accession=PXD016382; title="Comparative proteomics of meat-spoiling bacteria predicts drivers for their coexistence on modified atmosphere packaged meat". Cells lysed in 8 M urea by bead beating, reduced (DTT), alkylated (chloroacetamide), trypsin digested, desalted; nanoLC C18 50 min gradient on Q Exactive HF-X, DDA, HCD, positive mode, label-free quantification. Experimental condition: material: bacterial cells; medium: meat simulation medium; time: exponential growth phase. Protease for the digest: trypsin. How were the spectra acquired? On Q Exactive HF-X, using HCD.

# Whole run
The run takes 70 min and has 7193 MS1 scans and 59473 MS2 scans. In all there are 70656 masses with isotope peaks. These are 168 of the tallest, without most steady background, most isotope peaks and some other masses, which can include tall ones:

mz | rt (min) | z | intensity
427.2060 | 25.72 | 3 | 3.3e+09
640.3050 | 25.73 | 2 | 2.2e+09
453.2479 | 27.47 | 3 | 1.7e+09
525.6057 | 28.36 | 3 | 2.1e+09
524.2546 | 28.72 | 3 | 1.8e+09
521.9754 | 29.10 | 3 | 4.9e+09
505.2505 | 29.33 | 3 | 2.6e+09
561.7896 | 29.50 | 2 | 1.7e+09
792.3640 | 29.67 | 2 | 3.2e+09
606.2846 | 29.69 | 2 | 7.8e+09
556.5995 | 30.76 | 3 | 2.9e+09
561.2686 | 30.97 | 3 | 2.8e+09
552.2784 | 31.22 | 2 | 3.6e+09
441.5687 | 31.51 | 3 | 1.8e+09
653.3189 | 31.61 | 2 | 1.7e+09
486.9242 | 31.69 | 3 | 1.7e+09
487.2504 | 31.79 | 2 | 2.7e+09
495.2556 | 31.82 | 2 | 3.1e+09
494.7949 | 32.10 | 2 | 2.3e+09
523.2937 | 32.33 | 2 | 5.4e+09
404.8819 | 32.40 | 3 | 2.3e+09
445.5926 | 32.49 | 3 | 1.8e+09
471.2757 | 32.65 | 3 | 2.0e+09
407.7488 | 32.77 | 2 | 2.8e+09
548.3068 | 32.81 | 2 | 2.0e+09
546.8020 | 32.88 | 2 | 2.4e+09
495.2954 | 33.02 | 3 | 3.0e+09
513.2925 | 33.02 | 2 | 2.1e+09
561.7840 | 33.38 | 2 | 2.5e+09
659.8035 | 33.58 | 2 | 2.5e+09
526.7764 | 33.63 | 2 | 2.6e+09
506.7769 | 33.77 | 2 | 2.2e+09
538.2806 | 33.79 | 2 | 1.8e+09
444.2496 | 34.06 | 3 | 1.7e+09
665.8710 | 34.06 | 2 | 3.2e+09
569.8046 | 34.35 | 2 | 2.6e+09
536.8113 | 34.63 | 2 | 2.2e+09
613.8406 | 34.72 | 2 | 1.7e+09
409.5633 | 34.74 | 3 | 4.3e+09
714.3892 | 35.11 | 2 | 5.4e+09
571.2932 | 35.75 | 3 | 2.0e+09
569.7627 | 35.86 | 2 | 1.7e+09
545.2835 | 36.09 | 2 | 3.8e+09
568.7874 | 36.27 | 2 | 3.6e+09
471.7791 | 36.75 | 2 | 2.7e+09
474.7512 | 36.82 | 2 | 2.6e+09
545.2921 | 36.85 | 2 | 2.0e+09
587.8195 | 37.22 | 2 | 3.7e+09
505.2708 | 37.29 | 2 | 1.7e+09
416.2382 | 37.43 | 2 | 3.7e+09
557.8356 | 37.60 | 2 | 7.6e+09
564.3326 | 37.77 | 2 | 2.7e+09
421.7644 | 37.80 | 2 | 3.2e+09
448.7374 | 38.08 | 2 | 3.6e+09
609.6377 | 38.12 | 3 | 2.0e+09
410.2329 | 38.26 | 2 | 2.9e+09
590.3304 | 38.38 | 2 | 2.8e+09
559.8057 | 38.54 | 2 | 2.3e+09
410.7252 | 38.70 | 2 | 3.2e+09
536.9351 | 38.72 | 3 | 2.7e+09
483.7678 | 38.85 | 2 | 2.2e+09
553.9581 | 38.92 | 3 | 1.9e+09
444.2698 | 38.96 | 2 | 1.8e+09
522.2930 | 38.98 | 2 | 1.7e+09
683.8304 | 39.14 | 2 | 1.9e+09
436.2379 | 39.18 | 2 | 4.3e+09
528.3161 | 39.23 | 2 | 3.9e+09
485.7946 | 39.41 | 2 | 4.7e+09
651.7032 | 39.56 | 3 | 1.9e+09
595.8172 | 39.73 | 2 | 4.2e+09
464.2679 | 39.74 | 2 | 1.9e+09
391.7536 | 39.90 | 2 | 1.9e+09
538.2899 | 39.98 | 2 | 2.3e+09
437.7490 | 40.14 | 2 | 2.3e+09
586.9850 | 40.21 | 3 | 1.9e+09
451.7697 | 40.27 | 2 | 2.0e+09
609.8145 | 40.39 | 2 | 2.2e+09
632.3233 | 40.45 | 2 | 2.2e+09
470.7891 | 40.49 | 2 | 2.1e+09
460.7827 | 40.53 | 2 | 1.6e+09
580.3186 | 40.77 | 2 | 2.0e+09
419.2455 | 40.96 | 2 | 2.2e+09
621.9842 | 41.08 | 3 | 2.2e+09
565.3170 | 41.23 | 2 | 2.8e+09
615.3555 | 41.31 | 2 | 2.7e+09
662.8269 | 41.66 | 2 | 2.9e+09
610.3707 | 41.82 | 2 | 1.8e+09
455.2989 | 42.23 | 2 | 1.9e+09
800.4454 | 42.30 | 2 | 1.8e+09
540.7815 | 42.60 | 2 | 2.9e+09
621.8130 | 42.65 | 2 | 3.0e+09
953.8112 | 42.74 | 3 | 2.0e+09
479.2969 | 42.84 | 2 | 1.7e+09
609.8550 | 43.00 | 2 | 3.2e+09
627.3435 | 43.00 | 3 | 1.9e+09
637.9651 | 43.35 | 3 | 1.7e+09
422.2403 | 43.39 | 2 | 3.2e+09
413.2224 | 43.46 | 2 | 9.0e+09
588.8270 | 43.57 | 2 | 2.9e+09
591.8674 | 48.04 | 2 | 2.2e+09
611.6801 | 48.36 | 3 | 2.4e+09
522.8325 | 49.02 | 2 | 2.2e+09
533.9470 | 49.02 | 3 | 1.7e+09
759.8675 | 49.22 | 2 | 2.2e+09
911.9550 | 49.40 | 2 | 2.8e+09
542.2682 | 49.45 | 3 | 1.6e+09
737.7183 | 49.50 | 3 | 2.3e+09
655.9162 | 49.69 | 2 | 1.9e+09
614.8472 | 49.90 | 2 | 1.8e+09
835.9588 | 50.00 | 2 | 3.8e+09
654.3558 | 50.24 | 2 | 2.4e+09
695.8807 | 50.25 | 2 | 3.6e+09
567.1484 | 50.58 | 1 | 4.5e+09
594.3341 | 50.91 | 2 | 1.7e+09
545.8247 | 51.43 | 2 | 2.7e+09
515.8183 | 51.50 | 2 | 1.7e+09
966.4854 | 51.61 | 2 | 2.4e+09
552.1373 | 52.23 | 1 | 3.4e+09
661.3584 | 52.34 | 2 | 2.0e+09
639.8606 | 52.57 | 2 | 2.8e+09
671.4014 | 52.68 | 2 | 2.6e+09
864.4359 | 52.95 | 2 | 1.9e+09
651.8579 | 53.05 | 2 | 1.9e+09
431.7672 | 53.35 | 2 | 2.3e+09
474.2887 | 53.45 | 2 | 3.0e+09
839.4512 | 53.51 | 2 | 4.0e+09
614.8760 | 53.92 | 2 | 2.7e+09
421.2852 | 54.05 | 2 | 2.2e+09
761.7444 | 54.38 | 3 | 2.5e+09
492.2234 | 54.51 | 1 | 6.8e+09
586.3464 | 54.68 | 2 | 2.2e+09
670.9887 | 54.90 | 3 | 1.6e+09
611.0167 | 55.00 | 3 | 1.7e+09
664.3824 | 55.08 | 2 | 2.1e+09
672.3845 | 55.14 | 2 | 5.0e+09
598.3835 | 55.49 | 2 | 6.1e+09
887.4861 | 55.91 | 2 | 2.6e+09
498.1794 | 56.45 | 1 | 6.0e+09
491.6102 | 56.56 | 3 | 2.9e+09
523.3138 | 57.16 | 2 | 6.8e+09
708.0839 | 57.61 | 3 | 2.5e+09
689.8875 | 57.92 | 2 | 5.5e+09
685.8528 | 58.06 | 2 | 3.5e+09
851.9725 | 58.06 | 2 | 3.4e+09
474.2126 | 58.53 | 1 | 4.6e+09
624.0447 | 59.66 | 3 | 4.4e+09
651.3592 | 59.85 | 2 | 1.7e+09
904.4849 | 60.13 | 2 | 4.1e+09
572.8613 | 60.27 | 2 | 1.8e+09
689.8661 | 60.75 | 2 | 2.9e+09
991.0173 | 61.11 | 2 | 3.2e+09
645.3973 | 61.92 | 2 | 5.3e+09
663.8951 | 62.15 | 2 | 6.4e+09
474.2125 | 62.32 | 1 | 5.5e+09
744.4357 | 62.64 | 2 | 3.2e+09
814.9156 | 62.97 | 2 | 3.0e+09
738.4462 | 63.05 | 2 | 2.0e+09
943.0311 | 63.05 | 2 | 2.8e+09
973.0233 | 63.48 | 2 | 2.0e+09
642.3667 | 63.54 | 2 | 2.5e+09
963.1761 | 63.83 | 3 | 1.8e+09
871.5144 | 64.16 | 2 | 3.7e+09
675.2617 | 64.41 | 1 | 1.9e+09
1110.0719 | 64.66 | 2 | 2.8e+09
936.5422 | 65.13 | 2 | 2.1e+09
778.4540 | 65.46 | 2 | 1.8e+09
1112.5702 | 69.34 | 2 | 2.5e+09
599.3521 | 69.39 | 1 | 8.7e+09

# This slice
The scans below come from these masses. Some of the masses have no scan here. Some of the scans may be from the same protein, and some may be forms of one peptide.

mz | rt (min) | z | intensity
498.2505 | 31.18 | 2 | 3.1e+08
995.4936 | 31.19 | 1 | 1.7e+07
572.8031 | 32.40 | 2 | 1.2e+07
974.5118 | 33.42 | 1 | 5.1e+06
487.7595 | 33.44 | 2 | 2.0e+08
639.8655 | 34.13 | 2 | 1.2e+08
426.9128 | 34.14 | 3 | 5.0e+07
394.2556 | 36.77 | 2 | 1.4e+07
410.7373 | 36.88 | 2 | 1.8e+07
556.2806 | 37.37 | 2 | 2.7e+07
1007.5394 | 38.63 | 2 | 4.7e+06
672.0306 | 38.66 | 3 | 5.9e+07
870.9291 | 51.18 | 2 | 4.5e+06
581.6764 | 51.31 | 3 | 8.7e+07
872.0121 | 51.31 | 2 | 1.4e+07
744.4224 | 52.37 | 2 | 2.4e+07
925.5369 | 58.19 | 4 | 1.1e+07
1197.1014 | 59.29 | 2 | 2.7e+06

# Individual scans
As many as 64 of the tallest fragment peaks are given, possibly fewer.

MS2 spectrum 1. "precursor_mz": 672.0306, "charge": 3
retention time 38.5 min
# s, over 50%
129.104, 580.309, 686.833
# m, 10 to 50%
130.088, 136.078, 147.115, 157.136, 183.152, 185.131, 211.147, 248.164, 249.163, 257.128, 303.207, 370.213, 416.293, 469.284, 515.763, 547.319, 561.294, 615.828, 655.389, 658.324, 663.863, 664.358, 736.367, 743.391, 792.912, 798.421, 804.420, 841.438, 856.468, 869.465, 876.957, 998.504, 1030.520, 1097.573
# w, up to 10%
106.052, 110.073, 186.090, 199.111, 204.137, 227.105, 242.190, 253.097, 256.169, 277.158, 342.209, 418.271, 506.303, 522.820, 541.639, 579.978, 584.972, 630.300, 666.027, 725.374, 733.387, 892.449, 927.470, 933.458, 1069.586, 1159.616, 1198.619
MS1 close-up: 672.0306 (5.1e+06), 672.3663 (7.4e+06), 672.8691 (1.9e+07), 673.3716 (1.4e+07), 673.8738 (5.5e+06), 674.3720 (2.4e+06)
Annotated peaks: 147.115 y(1) +K; 733.387 y(6); 804.420 y(7) +A; 933.458 y(8) +E; 1030.520 y(9) +P; 515.763 y(9)²⁺; 541.639 y(14)³⁺; 869.465 y(15)²⁺ +D; 579.978 y(15)³⁺; 277.158 b(2) +YI; 630.300 b(5) +DHT; 856.468 b(7) +LL; 129.104 y(1)-H2O; 130.088 y(1)-NH3; 242.190 y(2)-H2O; 725.374 b(6)-H2O; 249.163 a(2); 666.027 p-H2O³⁺; 110.073 imm H; 136.078 imm Y
Match: YIDHTLLKPEATEDQIK
ID confidence: 0.99
Source protein: Deoxyribose-phosphate aldolase (deoC, A0A5F0MBS3)

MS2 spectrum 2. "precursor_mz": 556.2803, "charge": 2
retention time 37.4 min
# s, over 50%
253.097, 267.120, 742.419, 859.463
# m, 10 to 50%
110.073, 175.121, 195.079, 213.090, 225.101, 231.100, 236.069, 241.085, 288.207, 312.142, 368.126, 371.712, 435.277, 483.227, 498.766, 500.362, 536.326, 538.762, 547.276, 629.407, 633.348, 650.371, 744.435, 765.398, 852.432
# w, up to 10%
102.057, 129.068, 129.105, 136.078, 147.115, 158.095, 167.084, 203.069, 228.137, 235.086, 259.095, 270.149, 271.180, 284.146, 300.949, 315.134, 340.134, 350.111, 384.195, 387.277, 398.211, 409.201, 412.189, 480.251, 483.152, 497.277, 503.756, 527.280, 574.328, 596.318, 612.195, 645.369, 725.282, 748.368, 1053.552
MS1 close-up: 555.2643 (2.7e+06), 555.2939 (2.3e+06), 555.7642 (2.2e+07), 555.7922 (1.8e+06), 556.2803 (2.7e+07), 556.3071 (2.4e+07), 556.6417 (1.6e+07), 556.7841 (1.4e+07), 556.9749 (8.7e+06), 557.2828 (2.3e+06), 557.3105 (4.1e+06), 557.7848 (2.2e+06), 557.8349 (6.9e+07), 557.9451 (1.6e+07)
Annotated peaks: 175.121 y(1) +R; 288.207 y(2) +L; 387.277 y(3) +V; 500.362 y(4) +L; 629.407 y(5) +E; 744.435 y(6) +D; 859.463 y(7) +D; 498.766 y(8)²⁺ +H; 253.097 b(2) +DH; 368.126 b(3) +D; 483.152 b(4) +D; 612.195 b(5) +E; 725.282 b(6) +L; 158.095 y(1)-NH3; 271.180 y(2)-NH3; 235.086 b(2)-H2O; 350.111 b(3)-H2O; 225.101 a(2); 340.134 a(3); 547.276 p-H2O²⁺; 102.057 imm E; 110.073 imm H
Match: DHDDELVLR
ID confidence: 0.99
Source protein: Deoxyribose-phosphate aldolase (deoC, A0A5F0MBS3)
Looks chimeric with: EESDNTFLR (2+, m/z 555.76): 259.095 b(2); 435.277 y(3); 536.326 y(4); 650.371 y(5); 765.398 y(6); 852.432 y(7)

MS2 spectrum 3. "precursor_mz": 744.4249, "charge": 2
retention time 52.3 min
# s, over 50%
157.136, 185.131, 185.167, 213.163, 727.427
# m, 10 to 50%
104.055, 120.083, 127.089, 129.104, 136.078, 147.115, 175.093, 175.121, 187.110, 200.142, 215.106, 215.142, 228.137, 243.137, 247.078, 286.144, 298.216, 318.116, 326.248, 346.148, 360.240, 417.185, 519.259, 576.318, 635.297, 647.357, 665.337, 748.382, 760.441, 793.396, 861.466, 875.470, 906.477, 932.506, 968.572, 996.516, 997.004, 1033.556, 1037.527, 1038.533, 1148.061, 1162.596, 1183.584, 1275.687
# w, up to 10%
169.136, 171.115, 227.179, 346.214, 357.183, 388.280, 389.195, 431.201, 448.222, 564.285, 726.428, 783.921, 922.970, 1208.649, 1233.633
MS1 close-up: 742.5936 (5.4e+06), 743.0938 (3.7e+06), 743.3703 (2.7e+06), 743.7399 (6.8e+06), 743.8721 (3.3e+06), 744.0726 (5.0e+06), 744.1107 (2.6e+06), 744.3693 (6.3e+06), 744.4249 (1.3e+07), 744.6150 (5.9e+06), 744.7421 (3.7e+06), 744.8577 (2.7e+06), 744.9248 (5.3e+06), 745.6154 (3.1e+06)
Annotated peaks: 147.115 y(1) +K; 635.297 y(5); 748.382 y(6) +L; 861.466 y(7) +L; 932.506 y(8) +A; 1033.556 y(9) +T; 1162.596 y(10) +E; 1275.687 y(11) +I; 213.163 b(2) +VI; 326.248 b(3) +I; 129.104 y(1)-H2O; 185.167 a(2)
Match: VIIETALLTEEEK
ID confidence: 0.99
Source protein: Deoxyribose-phosphate aldolase (deoC, A0A5F0MBS3)
Looks chimeric with: AILVGAQAANSPVMIQTSMGAAK (3+, m/z 743.74): 185.131 b(2); 298.216 b(3); 346.214 y(4); 564.285 y(6); 665.337 y(7); 793.396 y(8); 906.477 y(9); 1037.527 y(10)

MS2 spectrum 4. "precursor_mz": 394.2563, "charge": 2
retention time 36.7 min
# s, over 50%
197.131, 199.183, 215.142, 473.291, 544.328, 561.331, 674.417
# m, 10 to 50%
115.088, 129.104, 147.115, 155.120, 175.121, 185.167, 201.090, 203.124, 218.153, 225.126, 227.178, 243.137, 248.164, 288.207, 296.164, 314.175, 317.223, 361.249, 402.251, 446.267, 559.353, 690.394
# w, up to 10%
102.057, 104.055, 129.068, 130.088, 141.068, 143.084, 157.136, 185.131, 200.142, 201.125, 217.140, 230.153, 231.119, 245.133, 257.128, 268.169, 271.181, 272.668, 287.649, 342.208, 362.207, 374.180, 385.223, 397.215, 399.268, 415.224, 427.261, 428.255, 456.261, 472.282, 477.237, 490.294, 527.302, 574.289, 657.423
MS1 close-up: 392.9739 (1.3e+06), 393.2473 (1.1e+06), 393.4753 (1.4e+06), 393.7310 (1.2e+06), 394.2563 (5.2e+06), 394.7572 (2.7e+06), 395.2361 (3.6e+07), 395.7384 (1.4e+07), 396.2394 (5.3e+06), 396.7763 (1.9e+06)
Annotated peaks: 147.115 y(1) +K; 248.164 y(2) +T; 361.249 y(3) +I; 490.294 y(4) +E; 561.331 y(5) +A; 674.417 y(6) +L; 227.178 b(2) +IL; 427.261 b(4) +AE; 129.104 y(1)-H2O; 130.088 y(1)-NH3; 230.153 y(2)-H2O; 472.282 y(4)-H2O; 199.183 a(2); 399.268 a(4); 296.164 internal LAE-H2O; 314.175 internal LAE; 415.224 internal AEIT; 102.057 imm E
Match: ILAEITK
ID confidence: 0.99
Source protein: GNAT family N-acetyltransferase (CKN69_12030, A0A2R8A187)
Looks chimeric with: VMIEVAK (2+, m/z 395.24): 218.153 y(2); 231.119 b(2); 317.223 y(3); 446.267 y(4); 559.353 y(5); 690.394 y(6)

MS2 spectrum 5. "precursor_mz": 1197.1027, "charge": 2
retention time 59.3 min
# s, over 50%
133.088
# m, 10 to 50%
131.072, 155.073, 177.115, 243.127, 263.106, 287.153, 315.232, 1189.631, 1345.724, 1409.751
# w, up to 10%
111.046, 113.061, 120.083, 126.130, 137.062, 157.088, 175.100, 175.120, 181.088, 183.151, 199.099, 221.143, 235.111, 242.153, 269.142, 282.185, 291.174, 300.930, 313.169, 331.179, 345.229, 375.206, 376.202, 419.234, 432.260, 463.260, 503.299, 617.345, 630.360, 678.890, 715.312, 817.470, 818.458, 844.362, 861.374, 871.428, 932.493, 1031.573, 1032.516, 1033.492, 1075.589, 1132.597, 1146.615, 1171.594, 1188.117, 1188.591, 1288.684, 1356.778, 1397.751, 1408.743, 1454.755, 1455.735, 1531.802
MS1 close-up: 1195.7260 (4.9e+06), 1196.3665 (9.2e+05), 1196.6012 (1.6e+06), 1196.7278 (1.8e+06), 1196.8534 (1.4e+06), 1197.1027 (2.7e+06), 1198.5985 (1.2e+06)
Annotated peaks: 175.120 y(1) +R; 345.229 y(3) +GI; 432.260 y(4) +S; 503.299 y(5) +A; 617.345 y(6) +N; 817.470 y(8) +SL; 932.493 y(9) +D; 1031.573 y(10) +V; 1132.597 y(11) +T; 1189.631 y(12) +G; 1288.684 y(13) +V; 1345.724 y(14) +G; 1531.802 y(15) +W; 242.153 b(3) +AGL; 861.374 b(8); 715.312 b(7)-NH3; 844.362 b(8)-NH3; 120.083 imm F
Match: AGLFDNNEWGVGTVDSLNASGIR selected as M+1
ID confidence: 0.99
Source protein: ABC transporter (CKN69_02475, A0A2R8A4S1)

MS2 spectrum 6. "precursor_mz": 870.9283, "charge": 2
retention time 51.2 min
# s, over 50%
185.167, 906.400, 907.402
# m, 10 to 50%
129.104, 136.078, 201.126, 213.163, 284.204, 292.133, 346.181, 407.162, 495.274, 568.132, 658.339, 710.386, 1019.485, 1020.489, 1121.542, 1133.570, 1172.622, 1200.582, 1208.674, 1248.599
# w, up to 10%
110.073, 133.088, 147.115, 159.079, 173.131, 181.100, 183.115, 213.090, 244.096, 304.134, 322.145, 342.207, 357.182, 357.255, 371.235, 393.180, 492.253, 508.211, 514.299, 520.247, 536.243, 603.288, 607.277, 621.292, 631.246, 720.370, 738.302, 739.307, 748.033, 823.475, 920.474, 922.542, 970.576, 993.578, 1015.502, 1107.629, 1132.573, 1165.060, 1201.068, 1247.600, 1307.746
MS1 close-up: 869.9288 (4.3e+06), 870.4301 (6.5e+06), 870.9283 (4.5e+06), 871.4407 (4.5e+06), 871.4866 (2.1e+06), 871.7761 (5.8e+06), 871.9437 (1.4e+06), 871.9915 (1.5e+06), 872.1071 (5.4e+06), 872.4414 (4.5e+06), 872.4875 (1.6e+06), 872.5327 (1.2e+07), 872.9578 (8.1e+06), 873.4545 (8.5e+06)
Annotated peaks: 147.115 y(1) +K; 536.243 y(4) +MEE; 738.302 y(6) +SD; 906.400 y(8) +PA; 1019.485 y(9) +L; 1132.573 y(10) +L; 1247.600 y(11) +D; 201.126 b(2) +VT; 492.253 b(4) +YQ; 607.277 b(5) +D; 720.370 b(6) +L; 129.104 y(1)-H2O; 183.115 b(2)-H2O; 346.181 b(3)-H2O; 173.131 a(2); 342.207 internal DLL; 357.182 internal QDL; 393.180 internal TYQ; 407.162 internal YQD; 508.211 internal TYQD; 520.247 internal YQDL; 631.246 internal PASDME; 136.078 imm Y; 739.307 y(6) 13C; 907.402 y(8) 13C; 1020.489 y(9) 13C; 1133.570 y(10) 13C; 1248.599 y(11) 13C
Match: VTYQDLLPASDMEEK selected as M+2
ID confidence: 0.99
Source protein: GNAT family N-acetyltransferase (CKN69_12030, A0A2R8A187)

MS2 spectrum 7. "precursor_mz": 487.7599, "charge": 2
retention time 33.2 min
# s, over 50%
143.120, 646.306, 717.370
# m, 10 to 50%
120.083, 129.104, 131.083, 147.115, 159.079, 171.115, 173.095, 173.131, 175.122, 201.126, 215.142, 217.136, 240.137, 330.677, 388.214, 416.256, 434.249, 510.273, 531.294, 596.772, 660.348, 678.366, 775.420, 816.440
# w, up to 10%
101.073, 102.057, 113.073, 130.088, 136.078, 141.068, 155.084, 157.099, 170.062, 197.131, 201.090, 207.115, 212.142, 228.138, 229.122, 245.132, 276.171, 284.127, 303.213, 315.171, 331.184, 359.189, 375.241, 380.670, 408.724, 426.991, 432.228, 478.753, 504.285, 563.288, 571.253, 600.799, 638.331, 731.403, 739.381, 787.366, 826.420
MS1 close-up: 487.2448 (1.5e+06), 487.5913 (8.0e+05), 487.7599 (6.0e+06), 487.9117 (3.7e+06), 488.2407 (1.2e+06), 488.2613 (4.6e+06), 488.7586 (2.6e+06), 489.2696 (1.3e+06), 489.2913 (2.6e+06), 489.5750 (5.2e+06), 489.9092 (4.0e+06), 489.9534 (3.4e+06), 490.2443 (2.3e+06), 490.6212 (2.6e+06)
Annotated peaks: 147.115 y(1) +K; 434.249 y(4) +MGV; 660.348 y(6) +PE; 330.677 y(6)²⁺; 717.370 y(7) +G; 359.189 y(7)²⁺; 816.440 y(8) +V; 408.724 y(8)²⁺; 159.079 b(2) +GT; 315.171 b(4) +VG; 129.104 y(1)-H2O; 130.088 y(1)-NH3; 141.068 b(2)-H2O; 240.137 b(3)-H2O; 131.083 a(2); 478.753 p-H2O²⁺; 284.127 internal GPE; 102.057 imm E
Match: GTVGPEMGVK
ID confidence: 0.99
Source protein: Deoxyribose-phosphate aldolase (deoC, A0A5F0MBS3)

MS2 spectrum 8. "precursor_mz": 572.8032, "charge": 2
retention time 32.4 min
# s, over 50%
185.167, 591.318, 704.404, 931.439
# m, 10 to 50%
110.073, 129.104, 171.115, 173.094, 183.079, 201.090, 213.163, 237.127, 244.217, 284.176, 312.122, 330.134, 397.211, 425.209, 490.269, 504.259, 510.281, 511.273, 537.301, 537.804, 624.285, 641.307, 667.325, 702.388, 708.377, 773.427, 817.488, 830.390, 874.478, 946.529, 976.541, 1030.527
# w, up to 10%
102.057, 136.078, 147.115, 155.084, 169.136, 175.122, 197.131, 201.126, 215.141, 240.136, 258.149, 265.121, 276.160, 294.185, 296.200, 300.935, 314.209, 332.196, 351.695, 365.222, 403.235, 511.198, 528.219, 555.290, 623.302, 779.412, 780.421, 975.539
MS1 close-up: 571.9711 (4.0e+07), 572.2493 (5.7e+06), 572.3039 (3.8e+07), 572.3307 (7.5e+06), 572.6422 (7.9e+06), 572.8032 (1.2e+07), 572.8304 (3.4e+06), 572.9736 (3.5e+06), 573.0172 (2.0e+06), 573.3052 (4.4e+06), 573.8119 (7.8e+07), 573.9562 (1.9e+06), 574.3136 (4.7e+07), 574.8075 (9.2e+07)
Annotated peaks: 175.122 y(1) +R; 504.259 y(4) +NNT; 667.325 y(5) +Y; 830.390 y(6) +Y; 931.439 y(7) +T; 213.163 b(2) +IV; 314.209 b(3) +T; 296.200 b(3)-H2O; 185.167 a(2); 136.078 imm Y
Match: IVTYYNNTR selected as M+1
ID confidence: 0.99
Source protein: GNAT family N-acetyltransferase (CKN69_12030, A0A2R8A187)

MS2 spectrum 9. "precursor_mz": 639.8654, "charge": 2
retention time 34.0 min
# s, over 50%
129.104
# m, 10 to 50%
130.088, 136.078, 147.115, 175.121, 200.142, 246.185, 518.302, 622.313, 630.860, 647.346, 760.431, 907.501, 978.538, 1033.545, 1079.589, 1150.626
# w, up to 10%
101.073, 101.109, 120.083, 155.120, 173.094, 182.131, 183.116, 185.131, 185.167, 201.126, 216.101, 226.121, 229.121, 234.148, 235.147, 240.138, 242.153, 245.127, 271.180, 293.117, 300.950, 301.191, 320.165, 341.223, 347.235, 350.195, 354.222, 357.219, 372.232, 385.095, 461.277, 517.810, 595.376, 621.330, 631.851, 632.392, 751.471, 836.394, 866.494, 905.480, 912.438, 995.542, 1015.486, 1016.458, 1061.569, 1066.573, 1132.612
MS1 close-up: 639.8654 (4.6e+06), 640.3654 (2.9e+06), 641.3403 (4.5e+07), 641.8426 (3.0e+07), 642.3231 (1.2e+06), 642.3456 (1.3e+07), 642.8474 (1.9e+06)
Annotated peaks: 147.115 y(1) +K; 246.185 y(2) +V; 461.277 y(4) +SQ; 518.302 y(5) +G; 647.346 y(6) +E; 760.431 y(7) +L; 907.501 y(8) +F; 978.538 y(9) +A; 1079.589 y(10) +T; 1150.626 y(11) +A; 200.142 b(2) +KA; 301.191 b(3) +T; 372.232 b(4) +A; 905.480 b(9); 1033.545 b(10) +Q; 1132.612 b(11) +V; 129.104 y(1)-H2O; 130.088 y(1)-NH3; 357.219 y(3)-NH3; 1061.569 y(10)-H2O; 182.131 b(2)-H2O; 183.116 b(2)-NH3; 354.222 b(4)-H2O; 101.109 a(1); 630.860 p-H2O²⁺; 173.094 internal AT; 216.101 internal SQ; 320.165 internal TAF; 101.073 imm Q; 120.083 imm F
Match: KATAFLEGSQVK
ID confidence: 0.99
Source protein: Deoxyribose-phosphate aldolase (deoC, A0A5F0MBS3)

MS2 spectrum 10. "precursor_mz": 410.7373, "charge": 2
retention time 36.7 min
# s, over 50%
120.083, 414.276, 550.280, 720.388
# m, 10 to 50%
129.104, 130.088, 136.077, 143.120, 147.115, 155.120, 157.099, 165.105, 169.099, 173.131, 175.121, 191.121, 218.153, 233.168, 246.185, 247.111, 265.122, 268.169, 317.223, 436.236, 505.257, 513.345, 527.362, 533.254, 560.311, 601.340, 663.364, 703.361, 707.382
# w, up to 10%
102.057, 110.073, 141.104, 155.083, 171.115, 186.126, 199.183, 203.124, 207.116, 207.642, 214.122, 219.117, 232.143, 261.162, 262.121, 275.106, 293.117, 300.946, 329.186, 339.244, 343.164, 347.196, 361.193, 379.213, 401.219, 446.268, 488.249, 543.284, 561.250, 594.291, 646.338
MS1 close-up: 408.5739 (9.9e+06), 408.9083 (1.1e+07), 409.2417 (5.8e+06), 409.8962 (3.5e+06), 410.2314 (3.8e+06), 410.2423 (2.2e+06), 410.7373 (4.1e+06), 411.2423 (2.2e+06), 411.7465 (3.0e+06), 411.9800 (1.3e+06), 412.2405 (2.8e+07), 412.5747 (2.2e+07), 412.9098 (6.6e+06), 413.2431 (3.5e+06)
Annotated peaks: 147.115 y(1) +K; 218.153 y(2) +A; 347.196 y(3) +E; 446.268 y(4) +V; 560.311 y(5) +N; 707.382 y(6) +F; 261.162 b(2) +IF; 129.104 y(1)-H2O; 130.088 y(1)-NH3; 329.186 y(3)-H2O; 543.284 y(5)-NH3; 233.168 a(2); 343.164 internal NVE; 361.193 internal FNV; 102.057 imm E; 120.083 imm F
Match: IFNVEAK
ID confidence: 0.98
Source protein: ABC transporter (CKN69_02475, A0A2R8A4S1)

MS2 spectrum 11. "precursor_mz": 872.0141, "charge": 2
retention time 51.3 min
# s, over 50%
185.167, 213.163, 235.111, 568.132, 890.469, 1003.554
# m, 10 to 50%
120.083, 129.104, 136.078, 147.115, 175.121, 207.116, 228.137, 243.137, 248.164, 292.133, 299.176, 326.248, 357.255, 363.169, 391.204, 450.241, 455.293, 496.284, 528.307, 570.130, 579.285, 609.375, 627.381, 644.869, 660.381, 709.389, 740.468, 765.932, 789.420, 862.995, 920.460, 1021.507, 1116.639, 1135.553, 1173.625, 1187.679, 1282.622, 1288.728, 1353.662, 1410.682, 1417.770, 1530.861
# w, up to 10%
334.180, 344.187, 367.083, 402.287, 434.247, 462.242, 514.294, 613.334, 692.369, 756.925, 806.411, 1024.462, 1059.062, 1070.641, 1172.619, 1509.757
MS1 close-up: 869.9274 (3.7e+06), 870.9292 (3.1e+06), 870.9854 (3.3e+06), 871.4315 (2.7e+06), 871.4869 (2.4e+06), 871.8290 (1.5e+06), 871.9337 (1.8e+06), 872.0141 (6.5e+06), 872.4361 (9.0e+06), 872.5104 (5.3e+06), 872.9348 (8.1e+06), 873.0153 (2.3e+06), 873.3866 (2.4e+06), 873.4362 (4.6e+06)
Against scan 3, the neutral mass is about 255.18 Da heavier. Recurring here: scan 3's b(2) and b(3). Shifted by that mass: that scan's y(1) to 402.287 (y(3) here), y(5) to 890.469 (y(7) here), y(6) to 1003.554 (y(8) here), y(7) to 1116.639 (y(9) here), y(8) to 1187.679 (y(10) here).
Annotated peaks: 175.121 y(1) +R; 402.287 y(3) +KV; 660.381 y(5) +EE; 789.420 y(6) +E; 890.469 y(7) +T; 1003.554 y(8) +L; 1116.639 y(9) +L; 1187.679 y(10) +A; 1288.728 y(11) +T; 644.869 y(11)²⁺; 1417.770 y(12) +E; 709.389 y(12)²⁺; 1530.861 y(13) +I; 765.932 y(13)²⁺; 213.163 b(2) +VI; 326.248 b(3) +I; 455.293 b(4) +E; 627.381 b(6) +TA; 740.468 b(7) +L; 756.925 y(13)-H2O²⁺; 185.167 a(2); 243.137 internal IE; 344.187 internal IET
Match: VIIETALLTEEEKVR
ID confidence: 0.99
Source protein: Deoxyribose-phosphate aldolase (deoC, A0A5F0MBS3)

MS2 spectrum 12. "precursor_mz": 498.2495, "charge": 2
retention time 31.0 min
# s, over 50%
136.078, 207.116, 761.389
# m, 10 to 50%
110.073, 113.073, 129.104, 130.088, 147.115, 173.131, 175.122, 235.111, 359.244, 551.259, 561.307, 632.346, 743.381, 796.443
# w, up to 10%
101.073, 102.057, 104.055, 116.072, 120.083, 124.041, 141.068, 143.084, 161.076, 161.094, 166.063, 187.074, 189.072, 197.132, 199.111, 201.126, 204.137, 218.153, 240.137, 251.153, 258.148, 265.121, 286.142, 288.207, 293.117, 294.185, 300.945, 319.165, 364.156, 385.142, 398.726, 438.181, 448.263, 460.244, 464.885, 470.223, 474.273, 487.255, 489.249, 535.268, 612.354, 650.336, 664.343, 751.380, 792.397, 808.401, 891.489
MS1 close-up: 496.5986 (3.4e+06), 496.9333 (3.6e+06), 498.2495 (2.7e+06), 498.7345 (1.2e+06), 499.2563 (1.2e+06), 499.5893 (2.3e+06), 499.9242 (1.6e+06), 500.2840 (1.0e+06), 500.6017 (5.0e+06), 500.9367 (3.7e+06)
Annotated peaks: 175.122 y(1) +R; 288.207 y(2) +I; 359.244 y(3) +A; 474.273 y(4) +D; 561.307 y(5) +S; 632.346 y(6) +A; 761.389 y(7) +E; 235.111 b(2) +AY; 364.156 b(3) +E; 743.381 y(7)-H2O; 207.116 a(2); 489.249 p-H2O²⁺; 187.074 internal DA; 265.121 internal YE-CO; 293.117 internal YE; 102.057 imm E; 136.078 imm Y
Match: AYEASDAIR
ID confidence: 0.99
Source protein: Deoxyribose-phosphate aldolase (deoC, A0A5F0MBS3)

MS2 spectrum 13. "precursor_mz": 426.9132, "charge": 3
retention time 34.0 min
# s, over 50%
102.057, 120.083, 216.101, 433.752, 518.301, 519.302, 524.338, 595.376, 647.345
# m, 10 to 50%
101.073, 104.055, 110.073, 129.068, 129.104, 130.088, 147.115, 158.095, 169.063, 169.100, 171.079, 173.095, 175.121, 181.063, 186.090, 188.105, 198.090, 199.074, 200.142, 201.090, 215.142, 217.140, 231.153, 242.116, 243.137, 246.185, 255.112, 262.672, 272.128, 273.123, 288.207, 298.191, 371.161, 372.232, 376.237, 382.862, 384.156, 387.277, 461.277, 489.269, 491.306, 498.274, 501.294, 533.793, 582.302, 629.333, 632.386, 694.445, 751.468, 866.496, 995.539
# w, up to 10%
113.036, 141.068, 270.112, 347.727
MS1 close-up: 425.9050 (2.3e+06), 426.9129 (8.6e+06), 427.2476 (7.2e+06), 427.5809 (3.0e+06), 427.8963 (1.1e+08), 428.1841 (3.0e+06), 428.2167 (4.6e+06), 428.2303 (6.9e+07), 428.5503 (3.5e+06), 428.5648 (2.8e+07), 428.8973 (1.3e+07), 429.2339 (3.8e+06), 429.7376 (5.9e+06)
The same neutral mass as scan 9, in a different charge state and at about the same time. The peaks in common include scan 9's b(2), b(4), y(1), y(2), y(4), y(5) and y(6).
Annotated peaks: 147.115 y(1) +K; 246.185 y(2) +V; 461.277 y(4) +SQ; 518.301 y(5) +G; 647.345 y(6) +E; 200.142 b(2) +KA; 372.232 b(4) +TA; 519.302 b(5) +F; 632.386 b(6) +L; 129.104 y(1)-H2O; 130.088 y(1)-NH3; 629.333 y(6)-H2O; 501.294 b(5)-H2O; 491.306 a(5); 255.112 internal GSQ-H2O; 273.123 internal GSQ; 101.073 imm Q; 102.057 imm E; 120.083 imm F
Match: KATAFLEGSQVK
ID confidence: 0.99
Source protein: Deoxyribose-phosphate aldolase (deoC, A0A5F0MBS3)
Looks chimeric with: TNAEDGVAHVIR (3+, m/z 427.90): 175.121 y(1); 216.101 b(2); 288.207 y(2); 387.277 y(3); 524.338 y(4); 595.376 y(5); 694.445 y(6); 751.468 y(7); 866.496 y(8); 995.539 y(9)

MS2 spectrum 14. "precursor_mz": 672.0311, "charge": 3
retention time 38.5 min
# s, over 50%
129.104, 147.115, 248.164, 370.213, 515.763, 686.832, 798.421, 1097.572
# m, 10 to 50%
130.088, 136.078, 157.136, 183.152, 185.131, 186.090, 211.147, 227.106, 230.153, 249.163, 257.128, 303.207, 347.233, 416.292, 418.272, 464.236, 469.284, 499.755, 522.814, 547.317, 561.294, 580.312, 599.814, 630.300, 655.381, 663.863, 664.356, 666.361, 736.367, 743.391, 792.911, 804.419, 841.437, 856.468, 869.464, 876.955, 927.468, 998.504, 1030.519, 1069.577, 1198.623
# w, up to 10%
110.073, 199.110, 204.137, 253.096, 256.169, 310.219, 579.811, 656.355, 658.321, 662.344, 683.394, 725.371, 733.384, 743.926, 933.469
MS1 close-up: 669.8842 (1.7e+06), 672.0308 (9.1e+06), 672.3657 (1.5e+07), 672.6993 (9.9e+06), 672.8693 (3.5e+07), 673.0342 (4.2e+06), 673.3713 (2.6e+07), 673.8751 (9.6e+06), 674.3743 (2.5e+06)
Same precursor as scan 1 and at about the same time. Recurring here: scan 1's b(7), y(1), y(6), y(7), y(8), y(9), y(9)²⁺ and y(15)²⁺.
Annotated peaks: 147.115 y(1) +K; 733.384 y(6); 804.419 y(7) +A; 933.469 y(8) +E; 1030.519 y(9) +P; 515.763 y(9)²⁺; 579.811 y(10)²⁺ +K; 869.464 y(15)²⁺; 630.300 b(5); 856.468 b(7) +LL; 129.104 y(1)-H2O; 130.088 y(1)-NH3; 725.371 b(6)-H2O; 249.163 a(2); 666.361 p-NH3³⁺; 110.073 imm H; 136.078 imm Y
Match: YIDHTLLKPEATEDQIK
ID confidence: 0.99
Source protein: Deoxyribose-phosphate aldolase (deoC, A0A5F0MBS3)

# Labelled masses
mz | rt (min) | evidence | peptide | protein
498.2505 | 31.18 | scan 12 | AYEASDAIR | deoC
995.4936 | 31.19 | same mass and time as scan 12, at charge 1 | AYEASDAIR | deoC
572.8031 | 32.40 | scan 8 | IVTYYNNTR selected as M+1 | GNAT family N-acetyltransferase (A0A2R8A187)
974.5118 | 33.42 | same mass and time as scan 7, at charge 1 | GTVGPEMGVK | deoC
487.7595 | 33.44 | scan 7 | GTVGPEMGVK | deoC
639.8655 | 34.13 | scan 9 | KATAFLEGSQVK | deoC
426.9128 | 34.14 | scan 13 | KATAFLEGSQVK | deoC
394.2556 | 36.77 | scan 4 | ILAEITK | GNAT family N-acetyltransferase (A0A2R8A187)
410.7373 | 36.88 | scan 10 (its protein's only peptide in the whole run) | IFNVEAK | ABC transporter (A0A2R8A4S1) (rests on one peptide)
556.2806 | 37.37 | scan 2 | DHDDELVLR | deoC
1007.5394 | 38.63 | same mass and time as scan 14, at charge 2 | YIDHTLLKPEATEDQIK | deoC
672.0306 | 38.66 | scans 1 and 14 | YIDHTLLKPEATEDQIK | deoC
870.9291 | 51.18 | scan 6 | VTYQDLLPASDMEEK selected as M+2 | GNAT family N-acetyltransferase (A0A2R8A187)
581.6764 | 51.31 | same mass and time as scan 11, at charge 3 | VIIETALLTEEEKVR | deoC
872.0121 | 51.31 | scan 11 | VIIETALLTEEEKVR | deoC
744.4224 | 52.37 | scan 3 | VIIETALLTEEEK | deoC
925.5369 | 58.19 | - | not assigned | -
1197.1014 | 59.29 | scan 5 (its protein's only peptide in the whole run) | AGLFDNNEWGVGTVDSLNASGIR selected as M+1 | ABC transporter (A0A2R8A4S1) (rests on one peptide)

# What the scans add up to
- Scans 1, 2, 3, 7, 9, 11, 12, 13 and 14: 7 peptides of Deoxyribose-phosphate aldolase (deoC, A0A5F0MBS3). These scans cover residues 8-24, 47-58, 76-84, 101-109, 126-140 and 174-183 of its 223 residues.
- Scans 4, 6 and 8: 3 peptides of GNAT family N-acetyltransferase (CKN69_12030, A0A2R8A187). These scans cover residues 25-48 and 106-112 of its 163 residues.
- Scans 5 and 10: 2 peptides of ABC transporter (CKN69_02475, A0A2R8A4S1). These scans cover residues 133-155 and 181-187 of its 337 residues.